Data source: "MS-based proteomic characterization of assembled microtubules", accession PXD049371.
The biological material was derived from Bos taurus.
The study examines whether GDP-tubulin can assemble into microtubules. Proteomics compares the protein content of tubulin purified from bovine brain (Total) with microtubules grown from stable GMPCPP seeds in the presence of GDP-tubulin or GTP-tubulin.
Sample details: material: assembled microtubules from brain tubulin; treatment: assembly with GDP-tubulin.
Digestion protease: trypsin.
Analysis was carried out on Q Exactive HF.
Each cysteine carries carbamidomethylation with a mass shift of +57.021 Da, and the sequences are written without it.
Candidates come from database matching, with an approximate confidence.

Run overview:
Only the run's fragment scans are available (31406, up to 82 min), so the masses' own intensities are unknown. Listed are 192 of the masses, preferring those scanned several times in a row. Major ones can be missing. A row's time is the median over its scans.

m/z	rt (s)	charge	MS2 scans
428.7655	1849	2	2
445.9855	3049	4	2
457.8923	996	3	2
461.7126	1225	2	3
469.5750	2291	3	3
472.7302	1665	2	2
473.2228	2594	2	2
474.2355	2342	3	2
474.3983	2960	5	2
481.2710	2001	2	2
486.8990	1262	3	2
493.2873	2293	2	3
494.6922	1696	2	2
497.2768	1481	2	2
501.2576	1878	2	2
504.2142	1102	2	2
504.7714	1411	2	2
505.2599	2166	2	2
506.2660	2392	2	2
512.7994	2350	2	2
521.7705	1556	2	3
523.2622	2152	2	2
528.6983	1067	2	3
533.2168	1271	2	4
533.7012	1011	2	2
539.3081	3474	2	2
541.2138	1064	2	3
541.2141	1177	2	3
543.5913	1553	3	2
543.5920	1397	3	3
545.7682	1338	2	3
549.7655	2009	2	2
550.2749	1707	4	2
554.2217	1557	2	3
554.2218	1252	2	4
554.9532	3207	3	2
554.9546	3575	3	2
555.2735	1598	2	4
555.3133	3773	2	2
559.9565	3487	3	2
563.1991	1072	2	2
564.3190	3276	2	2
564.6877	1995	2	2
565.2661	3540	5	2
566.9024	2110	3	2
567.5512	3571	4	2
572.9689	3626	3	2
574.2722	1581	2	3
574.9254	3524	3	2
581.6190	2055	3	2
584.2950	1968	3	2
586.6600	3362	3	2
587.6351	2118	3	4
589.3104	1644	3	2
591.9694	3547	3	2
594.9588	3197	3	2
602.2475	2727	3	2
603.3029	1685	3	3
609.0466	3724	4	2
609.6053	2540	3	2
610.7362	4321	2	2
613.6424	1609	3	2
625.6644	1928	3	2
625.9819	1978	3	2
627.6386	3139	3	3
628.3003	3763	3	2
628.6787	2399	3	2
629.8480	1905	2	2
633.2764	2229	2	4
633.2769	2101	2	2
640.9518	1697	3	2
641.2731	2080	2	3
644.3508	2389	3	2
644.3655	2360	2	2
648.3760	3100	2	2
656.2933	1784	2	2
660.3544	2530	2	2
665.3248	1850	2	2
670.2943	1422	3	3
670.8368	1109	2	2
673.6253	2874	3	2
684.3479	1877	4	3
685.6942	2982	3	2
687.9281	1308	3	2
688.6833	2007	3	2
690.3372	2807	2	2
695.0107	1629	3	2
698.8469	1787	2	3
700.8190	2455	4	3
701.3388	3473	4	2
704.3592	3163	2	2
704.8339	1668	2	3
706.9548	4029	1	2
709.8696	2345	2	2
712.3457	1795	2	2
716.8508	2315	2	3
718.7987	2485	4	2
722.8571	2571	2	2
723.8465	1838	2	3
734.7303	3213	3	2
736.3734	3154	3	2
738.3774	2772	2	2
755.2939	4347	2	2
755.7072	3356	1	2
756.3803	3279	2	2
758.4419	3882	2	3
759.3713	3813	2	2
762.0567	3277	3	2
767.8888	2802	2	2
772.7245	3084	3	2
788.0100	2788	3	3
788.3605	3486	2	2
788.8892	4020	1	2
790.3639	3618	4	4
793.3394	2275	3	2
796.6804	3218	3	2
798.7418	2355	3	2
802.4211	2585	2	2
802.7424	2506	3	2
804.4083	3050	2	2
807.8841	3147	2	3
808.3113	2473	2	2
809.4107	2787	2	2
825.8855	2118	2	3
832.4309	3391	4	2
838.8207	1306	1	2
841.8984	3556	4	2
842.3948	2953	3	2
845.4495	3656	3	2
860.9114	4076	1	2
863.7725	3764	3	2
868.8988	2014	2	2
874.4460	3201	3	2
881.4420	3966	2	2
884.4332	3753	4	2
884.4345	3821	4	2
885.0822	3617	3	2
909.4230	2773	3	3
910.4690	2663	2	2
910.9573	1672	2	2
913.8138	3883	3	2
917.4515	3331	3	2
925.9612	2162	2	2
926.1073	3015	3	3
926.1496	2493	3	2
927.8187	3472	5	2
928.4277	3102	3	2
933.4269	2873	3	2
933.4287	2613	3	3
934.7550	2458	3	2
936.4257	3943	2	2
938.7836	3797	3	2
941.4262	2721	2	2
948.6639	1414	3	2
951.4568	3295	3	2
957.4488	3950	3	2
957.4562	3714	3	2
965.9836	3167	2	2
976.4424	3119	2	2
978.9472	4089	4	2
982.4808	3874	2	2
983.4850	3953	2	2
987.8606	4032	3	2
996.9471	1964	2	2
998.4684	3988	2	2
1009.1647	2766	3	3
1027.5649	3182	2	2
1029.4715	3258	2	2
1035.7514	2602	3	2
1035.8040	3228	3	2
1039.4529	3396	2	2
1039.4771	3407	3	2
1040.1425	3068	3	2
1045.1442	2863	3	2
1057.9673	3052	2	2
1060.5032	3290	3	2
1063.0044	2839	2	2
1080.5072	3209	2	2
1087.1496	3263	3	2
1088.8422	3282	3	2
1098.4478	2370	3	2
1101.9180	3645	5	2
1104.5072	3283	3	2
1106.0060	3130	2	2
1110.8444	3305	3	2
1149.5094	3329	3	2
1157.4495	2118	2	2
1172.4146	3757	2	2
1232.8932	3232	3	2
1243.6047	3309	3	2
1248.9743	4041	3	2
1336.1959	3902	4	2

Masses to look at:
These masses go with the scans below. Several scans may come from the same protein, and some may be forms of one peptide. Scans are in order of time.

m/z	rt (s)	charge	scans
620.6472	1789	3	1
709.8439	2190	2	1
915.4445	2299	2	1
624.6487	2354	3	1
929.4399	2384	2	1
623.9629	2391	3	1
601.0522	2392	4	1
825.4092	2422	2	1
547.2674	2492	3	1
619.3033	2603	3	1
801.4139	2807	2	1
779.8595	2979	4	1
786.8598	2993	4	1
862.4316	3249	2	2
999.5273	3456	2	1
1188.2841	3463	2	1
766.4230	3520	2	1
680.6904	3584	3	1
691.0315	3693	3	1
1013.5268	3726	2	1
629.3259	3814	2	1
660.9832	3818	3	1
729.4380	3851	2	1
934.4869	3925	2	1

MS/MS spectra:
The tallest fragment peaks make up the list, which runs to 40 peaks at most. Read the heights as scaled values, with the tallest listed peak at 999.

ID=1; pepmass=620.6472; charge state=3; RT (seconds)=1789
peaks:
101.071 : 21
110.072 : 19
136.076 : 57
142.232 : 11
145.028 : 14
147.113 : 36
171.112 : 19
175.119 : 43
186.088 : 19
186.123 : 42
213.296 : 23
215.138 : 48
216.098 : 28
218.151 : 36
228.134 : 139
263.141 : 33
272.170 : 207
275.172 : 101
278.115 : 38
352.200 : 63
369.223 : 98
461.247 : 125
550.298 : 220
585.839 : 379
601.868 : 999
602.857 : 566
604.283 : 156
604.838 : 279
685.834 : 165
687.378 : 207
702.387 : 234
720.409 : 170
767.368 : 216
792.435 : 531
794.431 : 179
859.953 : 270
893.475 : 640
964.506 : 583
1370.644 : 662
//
Fragment ions: none made
Ranked matches: no reliable match

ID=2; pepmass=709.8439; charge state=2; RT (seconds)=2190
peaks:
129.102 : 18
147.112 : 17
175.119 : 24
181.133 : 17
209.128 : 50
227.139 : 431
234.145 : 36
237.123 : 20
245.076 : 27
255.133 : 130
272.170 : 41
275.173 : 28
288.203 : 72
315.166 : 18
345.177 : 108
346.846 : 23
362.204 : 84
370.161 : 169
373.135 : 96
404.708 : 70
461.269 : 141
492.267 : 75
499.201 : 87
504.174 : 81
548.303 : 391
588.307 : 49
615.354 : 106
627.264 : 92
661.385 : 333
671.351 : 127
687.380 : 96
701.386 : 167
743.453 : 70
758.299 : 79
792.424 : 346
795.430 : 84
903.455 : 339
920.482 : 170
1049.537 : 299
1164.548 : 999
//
Fragment ions: {"129.102": "y(1)-H2O", "147.112": "y(1)", "227.139": "a(2)", "234.145": "y(2)", "237.123": "b(2)-H2O", "245.076": "internal DE", "255.133": "b(2)", "315.166": "internal SVQ", "345.177": "y(3)-NH3", "362.204": "y(3)", "370.161": "b(3)", "373.135": "internal DEQ", "461.269": "y(4)", "499.201": "b(4)", "504.174": "internal DEQM", "548.303": "y(5)", "627.264": "b(5)", "661.385": "y(6)", "758.299": "b(6)", "792.424": "y(7)", "903.455": "y(8)-NH3", "920.482": "y(8)", "1049.537": "y(9)", "1164.548": "y(10)"}
Ranked matches: {"[+26.0157]-EVDEQMLSVQSK": 0.90}
Protein: Tubulin beta-4A chain (TUBB4A, Q3ZBU7)

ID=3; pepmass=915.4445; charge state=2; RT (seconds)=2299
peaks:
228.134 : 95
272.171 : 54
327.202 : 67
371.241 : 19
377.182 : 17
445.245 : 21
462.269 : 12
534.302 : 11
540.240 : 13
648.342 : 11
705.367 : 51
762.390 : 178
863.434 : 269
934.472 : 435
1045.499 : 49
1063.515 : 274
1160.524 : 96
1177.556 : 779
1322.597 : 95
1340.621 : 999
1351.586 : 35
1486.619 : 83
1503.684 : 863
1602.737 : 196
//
Fragment ions: {"228.134": "b(2)", "272.171": "y(2)", "327.202": "b(3)", "371.241": "y(3)", "377.182": "internal NVY", "534.302": "y(4)", "648.342": "y(5)", "705.367": "y(6)", "762.390": "y(7)", "863.434": "y(8)", "934.472": "y(9)", "1045.499": "y(10)-H2O", "1063.515": "y(10)", "1160.524": "y(11)-NH3", "1177.556": "y(11)", "1340.621": "y(12)", "1503.684": "y(13)"}
Ranked matches: {"INVYYNEATGGNYVPR": 0.99}
Protein: Tubulin beta-4A chain (TUBB4A, Q3ZBU7)

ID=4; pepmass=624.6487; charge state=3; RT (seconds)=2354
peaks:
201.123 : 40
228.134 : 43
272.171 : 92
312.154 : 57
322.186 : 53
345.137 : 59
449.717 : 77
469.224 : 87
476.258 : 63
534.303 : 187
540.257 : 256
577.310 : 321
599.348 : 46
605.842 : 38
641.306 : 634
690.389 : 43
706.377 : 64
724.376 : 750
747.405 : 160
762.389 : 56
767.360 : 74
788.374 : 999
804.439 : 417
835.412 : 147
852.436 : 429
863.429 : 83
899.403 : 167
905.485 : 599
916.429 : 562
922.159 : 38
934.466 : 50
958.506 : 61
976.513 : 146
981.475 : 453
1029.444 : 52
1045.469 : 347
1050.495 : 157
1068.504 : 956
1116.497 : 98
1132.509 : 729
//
Fragment ions: {"228.134": "b(2)", "272.171": "y(2)", "534.303": "y(4)", "690.389": "y(5)", "747.405": "y(6)", "767.360": "b(6)", "804.439": "y(7)", "905.485": "y(8)", "958.506": "y(9)-H2O", "976.513": "y(9)", "1050.495": "b(9)-H2O", "1068.504": "b(9)"}
Ranked matches: {"INVYYNEATGGK[+27.9949]YVPR": 0.90}
Protein: Tubulin beta-4B chain (TUBB4B, Q3MHM5)

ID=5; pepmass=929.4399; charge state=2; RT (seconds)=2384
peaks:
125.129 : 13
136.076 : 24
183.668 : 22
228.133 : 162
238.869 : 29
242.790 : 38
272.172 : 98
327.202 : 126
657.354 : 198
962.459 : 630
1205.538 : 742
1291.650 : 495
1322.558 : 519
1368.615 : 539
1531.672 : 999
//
Fragment ions: {"136.076": "imm. Y", "228.133": "b(2)", "272.172": "y(2)", "327.202": "b(3)", "962.459": "y(9)", "1205.538": "y(11)", "1368.615": "y(12)", "1531.672": "y(13)"}
Ranked matches: {"INVYYNEAT[+27.9949]GGNYVPR": 0.35, "none of these": 0.65}
Protein: Tubulin beta-4A chain (TUBB4A, Q3ZBU7), if the peptide is right

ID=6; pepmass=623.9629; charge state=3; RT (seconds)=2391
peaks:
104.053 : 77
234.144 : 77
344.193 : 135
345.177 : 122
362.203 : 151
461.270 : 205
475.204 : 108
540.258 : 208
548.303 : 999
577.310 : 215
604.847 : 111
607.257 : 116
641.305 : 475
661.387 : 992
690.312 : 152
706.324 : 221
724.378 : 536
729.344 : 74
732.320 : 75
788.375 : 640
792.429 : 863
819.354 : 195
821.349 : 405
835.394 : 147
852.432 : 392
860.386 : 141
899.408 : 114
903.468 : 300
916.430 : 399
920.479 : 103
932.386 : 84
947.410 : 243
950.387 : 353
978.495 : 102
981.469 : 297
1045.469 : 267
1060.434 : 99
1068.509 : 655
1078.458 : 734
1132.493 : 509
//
Relative to scan 2, the neutral mass is about 451.19 Da heavier. Recurring here: that scan's y(2), y(3), y(4), y(5), y(6), y(7) and y(8). Moved by the same mass: that scan's b(2) to 706.324 (b(6) here), b(3) to 821.349 (b(7) here), b(4) to 950.387 (b(8) here), b(5) to 1078.458 (b(9) here).
Fragment ions: {"104.053": "imm. M", "234.144": "y(2)", "344.193": "y(3)-H2O", "345.177": "y(3)-NH3", "362.203": "y(3)", "461.270": "y(4)", "548.303": "y(5)", "607.257": "b(5)", "661.387": "y(6)", "706.324": "b(6)", "792.429": "y(7)", "821.349": "b(7)", "920.479": "y(8)", "932.386": "b(8)-H2O", "950.387": "b(8)", "1060.434": "b(9)-H2O", "1078.458": "b(9)"}
Ranked matches: {"MSMKEVDEQMLSVQSK": 0.99}
Protein: Tubulin beta-4A chain (TUBB4A, Q3ZBU7)

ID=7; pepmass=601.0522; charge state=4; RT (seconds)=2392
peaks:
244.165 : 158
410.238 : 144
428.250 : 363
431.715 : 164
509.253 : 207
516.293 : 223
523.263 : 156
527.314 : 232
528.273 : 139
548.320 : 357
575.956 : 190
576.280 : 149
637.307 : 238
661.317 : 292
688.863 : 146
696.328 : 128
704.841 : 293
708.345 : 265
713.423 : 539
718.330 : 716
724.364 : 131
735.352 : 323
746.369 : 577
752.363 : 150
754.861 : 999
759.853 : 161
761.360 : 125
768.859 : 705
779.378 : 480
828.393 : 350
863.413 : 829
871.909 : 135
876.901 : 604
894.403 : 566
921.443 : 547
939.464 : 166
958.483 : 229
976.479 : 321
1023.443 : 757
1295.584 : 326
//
Fragment ions: {"431.715": "b(7)-H2O^2", "509.253": "b(4)-NH3", "523.263": "y(4)", "576.280": "y(10)^2", "637.307": "y(5)", "696.328": "y(13)-NH3^2", "704.841": "y(13)^2", "708.345": "y(6)", "735.352": "b(6)-NH3", "752.363": "b(6)", "779.378": "y(7)", "863.413": "b(7)-NH3", "894.403": "y(8)", "976.479": "b(8)-NH3", "1023.443": "y(9)", "1295.584": "y(12)"}
Ranked matches: {"QLFHPEQLISGKEDAANNYAR": 0.99}
Protein: Tubulin alpha-1C chain (TUBA1C, Q3ZCJ7)

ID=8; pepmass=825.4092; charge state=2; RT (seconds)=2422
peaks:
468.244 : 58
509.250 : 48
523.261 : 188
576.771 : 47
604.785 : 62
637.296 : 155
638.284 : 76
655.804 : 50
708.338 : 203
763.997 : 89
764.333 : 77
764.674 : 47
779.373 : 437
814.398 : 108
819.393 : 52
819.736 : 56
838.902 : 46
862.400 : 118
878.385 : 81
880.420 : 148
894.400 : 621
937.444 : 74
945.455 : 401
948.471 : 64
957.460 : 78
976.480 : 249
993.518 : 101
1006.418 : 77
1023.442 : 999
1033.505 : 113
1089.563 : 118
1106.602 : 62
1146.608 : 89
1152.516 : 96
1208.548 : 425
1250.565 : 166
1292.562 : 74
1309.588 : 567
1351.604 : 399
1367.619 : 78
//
Against scan 7, this peptide measures about 751.38 Da lighter. Shared peaks include that scan's y(4), y(5), y(6), y(7), y(8) and y(9).
Fragment ions: {"523.261": "y(4)", "604.785": "y(11)^2", "637.296": "y(5)", "708.338": "y(6)", "779.373": "y(7)", "894.400": "y(8)", "1006.418": "y(9)-NH3", "1023.442": "y(9)", "1208.548": "y(11)"}
Ranked matches: {"QLISGKEDAANNYAR": 0.90}
Protein: Tubulin alpha-1C chain (TUBA1C, Q3ZCJ7)

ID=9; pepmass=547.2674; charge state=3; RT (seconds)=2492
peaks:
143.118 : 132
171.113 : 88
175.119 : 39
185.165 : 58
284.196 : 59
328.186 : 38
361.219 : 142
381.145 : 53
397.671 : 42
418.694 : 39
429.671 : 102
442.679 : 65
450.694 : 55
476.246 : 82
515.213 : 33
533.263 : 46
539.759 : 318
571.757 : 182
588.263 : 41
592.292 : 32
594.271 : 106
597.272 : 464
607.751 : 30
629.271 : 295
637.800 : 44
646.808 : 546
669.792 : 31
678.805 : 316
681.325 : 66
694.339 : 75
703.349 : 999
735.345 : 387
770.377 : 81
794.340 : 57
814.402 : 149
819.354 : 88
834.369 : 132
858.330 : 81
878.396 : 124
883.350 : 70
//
Fragment ions: {"143.118": "a(2)", "171.113": "b(2)", "175.119": "y(1)", "284.196": "b(3)", "328.186": "internal LVD", "361.219": "y(3)", "476.246": "y(4)", "515.213": "y(9)^2", "539.759": "y(10)-CH4SO^2", "571.757": "y(10)^2", "597.272": "y(11)-CH4SO^2", "629.271": "y(11)^2", "646.808": "y(12)-CH4SO^2", "678.805": "y(12)^2", "703.349": "y(13)-CH4SO^2", "735.345": "y(13)^2", "814.402": "y(8)-CH4SO", "878.396": "y(8)"}
Ranked matches: {"AVLVDLEPGTM[+15.9949]DSVR with a sodium ion in place of a proton (+21.982 Da); the site is not settled": 0.70, "AVLVDLEP[+15.9949]GTMDSVR with a sodium ion in place of a proton (+21.982 Da) (unlocalised)": 0.20}
These differ only in where the modification sits.
Protein: Tubulin beta-4B chain (TUBB4B, Q3MHM5) (or a close relative)

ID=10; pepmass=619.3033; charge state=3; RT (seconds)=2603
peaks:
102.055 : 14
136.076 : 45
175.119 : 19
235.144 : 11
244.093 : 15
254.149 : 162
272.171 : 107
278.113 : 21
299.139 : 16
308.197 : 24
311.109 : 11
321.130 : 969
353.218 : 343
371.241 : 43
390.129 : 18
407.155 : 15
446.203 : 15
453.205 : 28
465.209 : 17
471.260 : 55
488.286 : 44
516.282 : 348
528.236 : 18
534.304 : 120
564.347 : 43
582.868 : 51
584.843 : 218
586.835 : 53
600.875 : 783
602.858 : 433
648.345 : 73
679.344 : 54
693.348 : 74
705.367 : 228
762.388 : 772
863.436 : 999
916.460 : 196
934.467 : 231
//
Compared with scan 3, this peptide measures about 26.01 Da heavier. Shared peaks include scan 3's y(2), y(3), y(4), y(5), y(6), y(7), y(8) and y(9). Shifted by that mass: scan 3's b(2) to 254.149, b(3) to 353.218.
Fragment ions: {"102.055": "imm. E", "136.076": "imm. Y", "175.119": "y(1)", "244.093": "internal NE", "254.149": "b(2)", "272.171": "y(2)", "278.113": "internal YN", "353.218": "b(3)", "371.241": "y(3)", "407.155": "internal YNE", "488.286": "a(4)", "516.282": "b(4)", "534.304": "y(4)", "648.345": "y(5)", "679.344": "b(5)", "705.367": "y(6)", "762.388": "y(7)", "863.436": "y(8)", "916.460": "y(9)-H2O", "934.467": "y(9)"}
Ranked matches: {"[+26.0157]-INVYYNEATGGNYVPR": 0.85, "none of these": 0.15}
Protein: Tubulin beta-4A chain (TUBB4A, Q3ZBU7)

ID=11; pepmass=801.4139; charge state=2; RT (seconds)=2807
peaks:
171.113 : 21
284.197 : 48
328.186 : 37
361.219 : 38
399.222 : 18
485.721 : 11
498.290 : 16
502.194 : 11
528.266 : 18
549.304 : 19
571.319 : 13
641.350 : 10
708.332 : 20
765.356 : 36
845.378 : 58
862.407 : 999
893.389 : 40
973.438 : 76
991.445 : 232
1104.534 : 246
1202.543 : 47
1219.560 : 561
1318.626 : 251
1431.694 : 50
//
Fragment ions: {"171.113": "b(2)", "284.197": "b(3)", "328.186": "internal LVD", "361.219": "y(3)", "498.290": "b(5)", "502.194": "internal PGTMD", "708.332": "y(6)", "765.356": "y(7)", "845.378": "y(8)-NH3", "862.407": "y(8)", "973.438": "y(9)-H2O", "991.445": "y(9)", "1104.534": "y(10)", "1202.543": "y(11)-NH3", "1219.560": "y(11)", "1318.626": "y(12)"}
Ranked matches: {"AVLVDLEPGTMDSVR": 0.99}
Protein: Tubulin beta-4B chain (TUBB4B, Q3MHM5) (or a close relative)

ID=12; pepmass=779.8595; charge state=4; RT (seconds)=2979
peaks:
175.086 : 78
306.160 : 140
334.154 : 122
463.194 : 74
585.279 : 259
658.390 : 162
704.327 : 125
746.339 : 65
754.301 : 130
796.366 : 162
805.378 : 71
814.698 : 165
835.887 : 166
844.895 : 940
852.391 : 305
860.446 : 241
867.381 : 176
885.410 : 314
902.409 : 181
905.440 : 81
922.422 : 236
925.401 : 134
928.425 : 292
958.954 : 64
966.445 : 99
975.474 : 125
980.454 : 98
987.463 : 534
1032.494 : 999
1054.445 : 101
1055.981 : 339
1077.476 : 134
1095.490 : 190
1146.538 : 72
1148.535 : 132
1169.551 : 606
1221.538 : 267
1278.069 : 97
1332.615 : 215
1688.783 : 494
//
Fragment ions: {"306.160": "a(2)", "334.154": "b(2)", "463.194": "b(3)", "585.279": "y(10)^2", "658.390": "y(5)", "704.327": "y(19)^3", "796.366": "y(14)^2", "814.698": "y(22)^3", "835.887": "y(15)-H2O^2", "844.895": "y(15)^2", "852.391": "y(23)^3", "860.446": "y(7)", "885.410": "y(24)^3", "902.409": "y(16)^2", "928.425": "y(25)^3", "958.954": "y(17)^2", "975.474": "y(8)", "987.463": "y(18)^2", "1032.494": "y(9)", "1055.981": "y(19)^2", "1169.551": "y(10)", "1221.538": "y(22)^2", "1278.069": "y(23)^2", "1332.615": "y(11)", "1688.783": "y(15)"}
Ranked matches: {"FWEVISDEHGIDPTGTYHGDSDLQLER": 0.99}
Protein: Tubulin beta-4B chain (TUBB4B, Q3MHM5) (or a close relative)

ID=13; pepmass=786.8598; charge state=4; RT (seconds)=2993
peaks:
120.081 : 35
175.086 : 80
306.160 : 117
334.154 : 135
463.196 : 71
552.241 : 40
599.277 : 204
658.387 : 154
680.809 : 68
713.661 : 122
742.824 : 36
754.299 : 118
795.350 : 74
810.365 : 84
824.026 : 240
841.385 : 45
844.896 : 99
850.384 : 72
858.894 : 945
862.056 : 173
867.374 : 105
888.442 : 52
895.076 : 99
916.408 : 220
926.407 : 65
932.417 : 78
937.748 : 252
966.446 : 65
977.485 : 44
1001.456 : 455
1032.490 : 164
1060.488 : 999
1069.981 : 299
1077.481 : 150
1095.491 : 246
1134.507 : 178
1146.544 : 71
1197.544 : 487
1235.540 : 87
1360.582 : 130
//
Against scan 12, this peptide measures about 28.00 Da heavier. Shared peaks include scan 12's b(2), b(3) and y(5). Moved by the same mass, divided by the ion's charge: that scan's y(7) to 888.442, y(9) to 1060.488, y(10) to 1197.544, y(10)^2 to 599.277, y(14)^2 to 810.365.
Fragment ions: {"120.081": "imm. F", "306.160": "a(2)", "334.154": "b(2)", "463.196": "b(3)", "599.277": "y(10)^2", "658.387": "y(5)", "680.809": "y(11)^2", "713.661": "y(19)^3", "810.365": "y(14)^2", "824.026": "y(22)^3", "850.384": "y(15)-NH3^2", "858.894": "y(15)^2", "867.374": "b(23)^3", "888.442": "y(7)", "916.408": "y(16)^2", "937.748": "y(25)^3", "1001.456": "y(18)^2", "1060.488": "y(9)", "1069.981": "y(19)^2", "1134.507": "y(20)^2", "1197.544": "y(10)", "1235.540": "y(22)^2"}
Ranked matches: {"FWEVISDEHGIDPTGTYHGDS[+27.9949]DLQLER": 0.85, "none of these": 0.15}
Protein: Tubulin beta-4B chain (TUBB4B, Q3MHM5) (or a close relative)

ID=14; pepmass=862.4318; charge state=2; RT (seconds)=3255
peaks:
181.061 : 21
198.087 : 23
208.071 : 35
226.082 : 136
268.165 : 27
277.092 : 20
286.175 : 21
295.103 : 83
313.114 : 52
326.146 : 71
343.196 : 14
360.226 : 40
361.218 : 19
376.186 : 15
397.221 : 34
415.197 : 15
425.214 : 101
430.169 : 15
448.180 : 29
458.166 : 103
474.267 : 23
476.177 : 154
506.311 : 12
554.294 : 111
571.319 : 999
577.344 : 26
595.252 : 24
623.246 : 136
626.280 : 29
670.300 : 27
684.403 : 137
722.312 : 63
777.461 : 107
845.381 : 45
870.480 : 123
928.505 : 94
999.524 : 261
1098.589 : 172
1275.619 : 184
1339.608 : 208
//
Fragment ions: none made
Ranked matches: unknown

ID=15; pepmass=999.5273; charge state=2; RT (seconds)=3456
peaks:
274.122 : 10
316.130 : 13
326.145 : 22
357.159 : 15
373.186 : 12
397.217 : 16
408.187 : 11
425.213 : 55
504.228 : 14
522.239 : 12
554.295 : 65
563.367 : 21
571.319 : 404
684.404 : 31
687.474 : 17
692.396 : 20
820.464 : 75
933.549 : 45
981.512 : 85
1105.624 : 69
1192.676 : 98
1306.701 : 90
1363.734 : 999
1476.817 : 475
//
Fragment ions: {"274.122": "b(3)", "357.159": "b(4)-H2O", "504.228": "b(5)-H2O", "522.239": "b(5)", "563.367": "y(4)", "820.464": "y(6)", "933.549": "y(7)", "1105.624": "y(9)", "1192.676": "y(10)", "1306.701": "y(11)", "1363.734": "y(12)", "1476.817": "y(13)"}
Ranked matches: {"MAATFIGNSTAIQELFKR": 0.99}
Protein: Tubulin beta-4A chain (TUBB4A, Q3ZBU7)

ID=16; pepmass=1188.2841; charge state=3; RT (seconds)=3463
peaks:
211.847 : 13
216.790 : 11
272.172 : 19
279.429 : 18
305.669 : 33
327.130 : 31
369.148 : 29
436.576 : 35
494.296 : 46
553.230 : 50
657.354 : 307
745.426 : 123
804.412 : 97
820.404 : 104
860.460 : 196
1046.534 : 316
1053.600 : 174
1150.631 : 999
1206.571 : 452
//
Fragment ions: {"327.130": "internal PGGD", "494.296": "internal PPTVV", "657.354": "y(7)", "745.426": "b(6)", "860.460": "b(7)", "1046.534": "b(8)", "1053.600": "y(11)", "1150.631": "y(12)", "1206.571": "b(9)"}
Ranked matches: {"RTIQFVDWCPTGFKVGINYQPPTVVPGGDLAK isolated at M+2": 0.60, "none of these": 0.40}
Protein: Tubulin alpha-1D chain (TUBA1D, Q2HJ86) (or a close relative), if the peptide is right

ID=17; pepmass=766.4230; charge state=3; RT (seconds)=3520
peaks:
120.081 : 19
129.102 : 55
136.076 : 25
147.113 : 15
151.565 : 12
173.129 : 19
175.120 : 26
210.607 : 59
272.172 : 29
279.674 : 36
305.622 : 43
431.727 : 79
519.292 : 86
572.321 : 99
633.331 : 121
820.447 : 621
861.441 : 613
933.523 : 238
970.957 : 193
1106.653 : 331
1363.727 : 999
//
Fragment ions: {"120.081": "imm. F", "175.120": "y(1)", "572.321": "b(6)", "820.447": "b(8)", "933.523": "b(9)", "1363.727": "b(14)"}
Ranked matches: {"GLKMAATFIGNSTAIQELFKR isolated at M+1": 0.85, "none of these": 0.15}
Protein: Tubulin beta-4A chain (TUBB4A, Q3ZBU7)

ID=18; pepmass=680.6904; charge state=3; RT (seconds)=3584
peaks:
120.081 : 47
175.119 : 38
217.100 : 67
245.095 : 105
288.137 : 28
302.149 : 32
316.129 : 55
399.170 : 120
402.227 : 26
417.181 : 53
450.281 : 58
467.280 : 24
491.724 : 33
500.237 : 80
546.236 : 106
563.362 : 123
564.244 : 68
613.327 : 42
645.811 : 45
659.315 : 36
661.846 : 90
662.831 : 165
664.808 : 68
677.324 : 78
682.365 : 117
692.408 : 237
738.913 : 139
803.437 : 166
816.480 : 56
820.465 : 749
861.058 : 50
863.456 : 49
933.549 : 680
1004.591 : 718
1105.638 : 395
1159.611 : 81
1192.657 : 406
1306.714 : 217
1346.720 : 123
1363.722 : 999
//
Compared with scan 15, the neutral mass is about 42.01 Da heavier. Recurring here: that scan's y(4), y(6), y(7), y(9), y(10), y(11) and y(12). Moved by the same mass: scan 15's b(3) to 316.129, b(5) to 564.244.
Fragment ions: {"120.081": "imm. F", "175.119": "y(1)", "217.100": "a(2)", "245.095": "b(2)", "288.137": "a(3)", "316.129": "b(3)", "399.170": "b(4)-H2O", "402.227": "y(6)-NH3^2", "417.181": "b(4)", "450.281": "y(3)", "467.280": "y(7)^2", "546.236": "b(5)-H2O", "563.362": "y(4)", "564.244": "b(5)", "659.315": "b(6)-H2O", "677.324": "b(6)", "682.365": "y(12)^2", "692.408": "y(5)", "738.913": "y(13)^2", "803.437": "y(6)-NH3", "820.465": "y(6)", "933.549": "y(7)", "1004.591": "y(8)", "1105.638": "y(9)", "1192.657": "y(10)", "1306.714": "y(11)", "1346.720": "y(12)-NH3", "1363.722": "y(12)"}
Ranked matches: {"[+26.0157]-M[+15.9949]AATFIGNSTAIQELFKR": 0.85, "none of these": 0.15}
Protein: Tubulin beta-4A chain (TUBB4A, Q3ZBU7)

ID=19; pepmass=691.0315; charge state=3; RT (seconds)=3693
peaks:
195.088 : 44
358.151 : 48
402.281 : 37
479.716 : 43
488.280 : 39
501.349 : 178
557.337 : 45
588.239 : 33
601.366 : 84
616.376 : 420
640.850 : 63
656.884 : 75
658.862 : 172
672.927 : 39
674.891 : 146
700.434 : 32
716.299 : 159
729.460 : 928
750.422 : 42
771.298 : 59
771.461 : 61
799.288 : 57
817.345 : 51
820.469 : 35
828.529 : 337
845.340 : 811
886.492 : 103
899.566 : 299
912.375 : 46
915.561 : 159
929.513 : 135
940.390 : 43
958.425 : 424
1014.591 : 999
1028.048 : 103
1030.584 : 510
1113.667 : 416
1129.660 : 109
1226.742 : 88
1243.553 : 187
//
Fragment ions: {"195.088": "b(2)", "358.151": "b(3)", "402.281": "y(3)", "479.716": "b(9)^2", "501.349": "y(4)", "557.337": "y(10)^2", "588.239": "b(5)", "616.376": "y(5)", "716.299": "b(7)", "729.460": "y(6)", "817.345": "a(8)", "828.529": "y(7)", "845.340": "b(8)", "899.566": "y(8)", "958.425": "b(9)", "1014.591": "y(9)", "1113.667": "y(10)", "1226.742": "y(11)", "1243.553": "b(12)"}
Ranked matches: {"GHYTEGAELVDAVLDVVRK": 0.99}
Protein: Tubulin beta-4A chain (TUBB4A, Q3ZBU7)

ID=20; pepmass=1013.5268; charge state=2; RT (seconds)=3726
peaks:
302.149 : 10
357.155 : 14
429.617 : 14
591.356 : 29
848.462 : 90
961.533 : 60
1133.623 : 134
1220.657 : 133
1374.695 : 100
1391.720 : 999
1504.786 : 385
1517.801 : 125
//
Fragment ions: {"357.155": "b(4)-H2O", "591.356": "y(4)", "848.462": "y(6)", "961.533": "y(7)", "1133.623": "y(9)", "1220.657": "y(10)", "1374.695": "y(12)-NH3", "1391.720": "y(12)", "1504.786": "y(13)"}
Ranked matches: {"MAATFIGNSTAIQELFK[+27.9949]R": 0.40, "none of these": 0.60}
Protein: Tubulin beta-4A chain (TUBB4A, Q3ZBU7), if the peptide is right

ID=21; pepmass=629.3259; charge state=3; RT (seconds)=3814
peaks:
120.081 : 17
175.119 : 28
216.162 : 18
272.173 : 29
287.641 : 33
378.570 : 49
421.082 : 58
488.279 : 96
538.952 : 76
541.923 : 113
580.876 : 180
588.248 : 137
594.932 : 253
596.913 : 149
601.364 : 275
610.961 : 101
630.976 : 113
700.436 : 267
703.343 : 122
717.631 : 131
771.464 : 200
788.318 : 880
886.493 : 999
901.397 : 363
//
Fragment ions: {"175.119": "y(1)", "488.279": "y(4)", "588.248": "b(5)", "601.364": "y(5)", "700.436": "y(6)", "771.464": "y(7)", "788.318": "b(7)", "886.493": "y(8)", "901.397": "b(8)"}
Ranked matches: {"HYTEGAELVDAVLDVVR": 0.99}
Protein: Tubulin beta-4A chain (TUBB4A, Q3ZBU7)

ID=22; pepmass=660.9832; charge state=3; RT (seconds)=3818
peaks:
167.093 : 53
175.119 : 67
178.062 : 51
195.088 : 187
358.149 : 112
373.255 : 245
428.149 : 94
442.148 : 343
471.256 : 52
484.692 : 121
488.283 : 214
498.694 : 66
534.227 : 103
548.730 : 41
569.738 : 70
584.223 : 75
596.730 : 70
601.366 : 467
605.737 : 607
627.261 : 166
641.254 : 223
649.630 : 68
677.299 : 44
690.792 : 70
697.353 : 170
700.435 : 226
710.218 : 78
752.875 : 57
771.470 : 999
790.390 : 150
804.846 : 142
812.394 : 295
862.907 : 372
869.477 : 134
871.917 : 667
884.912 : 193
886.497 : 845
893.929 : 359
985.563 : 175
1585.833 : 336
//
Compared with scan 21, the neutral mass is about 94.97 Da heavier. Shared peaks include scan 21's y(1), y(4), y(5), y(6), y(7) and y(8).
Fragment ions: {"167.093": "a(2)", "175.119": "y(1)", "195.088": "b(2)", "358.149": "b(3)", "373.255": "y(3)", "442.148": "b(8)^2", "471.256": "y(4)-NH3", "488.283": "y(4)", "498.694": "b(9)^2", "596.730": "b(11)-H2O^2", "601.366": "y(5)", "605.737": "b(11)^2", "641.254": "b(12)^2", "690.792": "b(13)^2", "697.353": "y(13)^2", "700.435": "y(6)", "752.875": "y(14)-H2O^2", "771.470": "y(7)", "804.846": "b(15)^2", "812.394": "y(15)^2", "869.477": "y(8)-NH3", "886.497": "y(8)", "893.929": "y(16)^2", "985.563": "y(9)"}
Ranked matches: {"GHYTEGAELVDAVLDVVR with a calcium ion in place of two protons (+37.947 Da) (unlocalised)": 0.90}
Protein: Tubulin beta-4A chain (TUBB4A, Q3ZBU7)

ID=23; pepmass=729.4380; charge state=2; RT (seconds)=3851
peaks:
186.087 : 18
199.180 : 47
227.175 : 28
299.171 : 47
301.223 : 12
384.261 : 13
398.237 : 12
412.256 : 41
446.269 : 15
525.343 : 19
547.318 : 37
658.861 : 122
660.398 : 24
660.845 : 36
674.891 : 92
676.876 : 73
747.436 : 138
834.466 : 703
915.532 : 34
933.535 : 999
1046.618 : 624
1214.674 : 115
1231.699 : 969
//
Fragment ions: {"186.087": "internal GQ", "199.180": "a(2)", "227.175": "b(2)", "299.171": "internal IGQ", "384.261": "a(4)", "398.237": "internal GQIV", "412.256": "b(4)", "446.269": "y(4)", "525.343": "b(5)", "547.318": "y(5)", "660.398": "y(6)", "747.436": "y(7)", "834.466": "y(8)", "915.532": "y(9)-H2O", "933.535": "y(9)", "1046.618": "y(10)", "1214.674": "y(12)-NH3", "1231.699": "y(12)"}
Ranked matches: {"LIGQIVSSITASLR": 0.99}
Protein: Tubulin alpha-1D chain (TUBA1D, Q2HJ86) (or a close relative)

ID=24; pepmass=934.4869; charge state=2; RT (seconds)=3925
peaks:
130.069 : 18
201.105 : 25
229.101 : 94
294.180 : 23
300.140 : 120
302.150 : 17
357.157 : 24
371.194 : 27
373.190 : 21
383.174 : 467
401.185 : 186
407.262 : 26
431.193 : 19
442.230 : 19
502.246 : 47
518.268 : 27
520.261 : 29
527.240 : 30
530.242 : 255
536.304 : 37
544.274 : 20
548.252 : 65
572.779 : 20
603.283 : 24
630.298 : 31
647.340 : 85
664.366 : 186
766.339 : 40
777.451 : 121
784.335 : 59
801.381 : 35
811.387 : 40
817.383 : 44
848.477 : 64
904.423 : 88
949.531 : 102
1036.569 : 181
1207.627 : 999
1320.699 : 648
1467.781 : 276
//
Fragment ions: {"130.069": "a(1)", "201.105": "a(2)", "229.101": "b(2)", "294.180": "y(2)", "300.140": "b(3)", "371.194": "internal IQE", "373.190": "a(4)", "383.174": "b(4)-H2O", "401.185": "b(4)", "407.262": "y(3)", "442.230": "internal AIQE", "520.261": "a(5)", "530.242": "b(5)-H2O", "536.304": "y(4)", "548.252": "b(5)", "647.340": "y(5)-NH3", "664.366": "y(5)", "777.451": "y(6)", "848.477": "y(7)", "949.531": "y(8)", "1036.569": "y(9)", "1207.627": "y(11)", "1320.699": "y(12)", "1467.781": "y(13)"}
Ranked matches: {"[+26.0157]-MAATFIGNSTAIQELFK": 0.90}
Protein: Tubulin beta-4A chain (TUBB4A, Q3ZBU7)

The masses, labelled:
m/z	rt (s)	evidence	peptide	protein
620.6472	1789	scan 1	unassigned	-
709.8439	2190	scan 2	[+26.0157]-EVDEQMLSVQSK	TUBB4A
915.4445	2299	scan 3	INVYYNEATGGNYVPR	TUBB4A
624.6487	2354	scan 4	INVYYNEATGGK[+27.9949]YVPR	TUBB4B
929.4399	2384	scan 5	INVYYNEAT[+27.9949]GGNYVPR (only a guess)	TUBB4A, if the peptide is right
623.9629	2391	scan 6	MSMKEVDEQMLSVQSK	TUBB4A
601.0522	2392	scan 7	QLFHPEQLISGKEDAANNYAR	TUBA1C
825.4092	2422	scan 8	QLISGKEDAANNYAR	TUBA1C
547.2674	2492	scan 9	AVLVDLEPGTM[+15.9949]DSVR with a sodium ion in place of a proton (+21.982 Da); the site is not settled (site uncertain)	TUBB4B (or a close relative)
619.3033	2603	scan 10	[+26.0157]-INVYYNEATGGNYVPR	TUBB4A
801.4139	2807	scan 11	AVLVDLEPGTMDSVR	TUBB4B (or a close relative)
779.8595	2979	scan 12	FWEVISDEHGIDPTGTYHGDSDLQLER	TUBB4B (or a close relative)
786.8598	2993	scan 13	FWEVISDEHGIDPTGTYHGDS[+27.9949]DLQLER	TUBB4B (or a close relative)
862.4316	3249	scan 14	unassigned	-
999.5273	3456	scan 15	MAATFIGNSTAIQELFKR	TUBB4A
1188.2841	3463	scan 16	RTIQFVDWCPTGFKVGINYQPPTVVPGGDLAK isolated at M+2 (uncertain)	TUBA1D (or a close relative), if the peptide is right
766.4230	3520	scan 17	GLKMAATFIGNSTAIQELFKR isolated at M+1	TUBB4A
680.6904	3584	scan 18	[+26.0157]-M[+15.9949]AATFIGNSTAIQELFKR	TUBB4A
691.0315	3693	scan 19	GHYTEGAELVDAVLDVVRK	TUBB4A
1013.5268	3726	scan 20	MAATFIGNSTAIQELFK[+27.9949]R (only a guess)	TUBB4A, if the peptide is right
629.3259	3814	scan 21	HYTEGAELVDAVLDVVR	TUBB4A
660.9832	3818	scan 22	GHYTEGAELVDAVLDVVR + a calcium ion in place of two protons (+37.947 Da) (site open)	TUBB4A
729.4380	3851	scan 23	LIGQIVSSITASLR	TUBA1D (or a close relative)
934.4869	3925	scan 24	[+26.0157]-MAATFIGNSTAIQELFK	TUBB4A

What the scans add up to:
- Scans 2, 3, 6, 10, 15, 17, 18, 19, 21, 22 and 24: 9 peptides of Tubulin beta-4A chain (TUBB4A, Q3ZBU7). These scans cover residues 47-62, 104-122, 321-336 and 360-380 of its 444 residues. Scans 5 and 20 may belong here too.
- Scans 4, 9, 11, 12 and 13: 3 peptides of Tubulin beta-4B chain (TUBB4B, Q3MHM5). These scans cover residues 20-77 of its 445 residues. 2 of the peptides could also come from a close relative.
- Scans 7 and 8: 2 peptides of Tubulin alpha-1C chain (TUBA1C, Q3ZCJ7). These scans cover residues 85-105 of its 449 residues.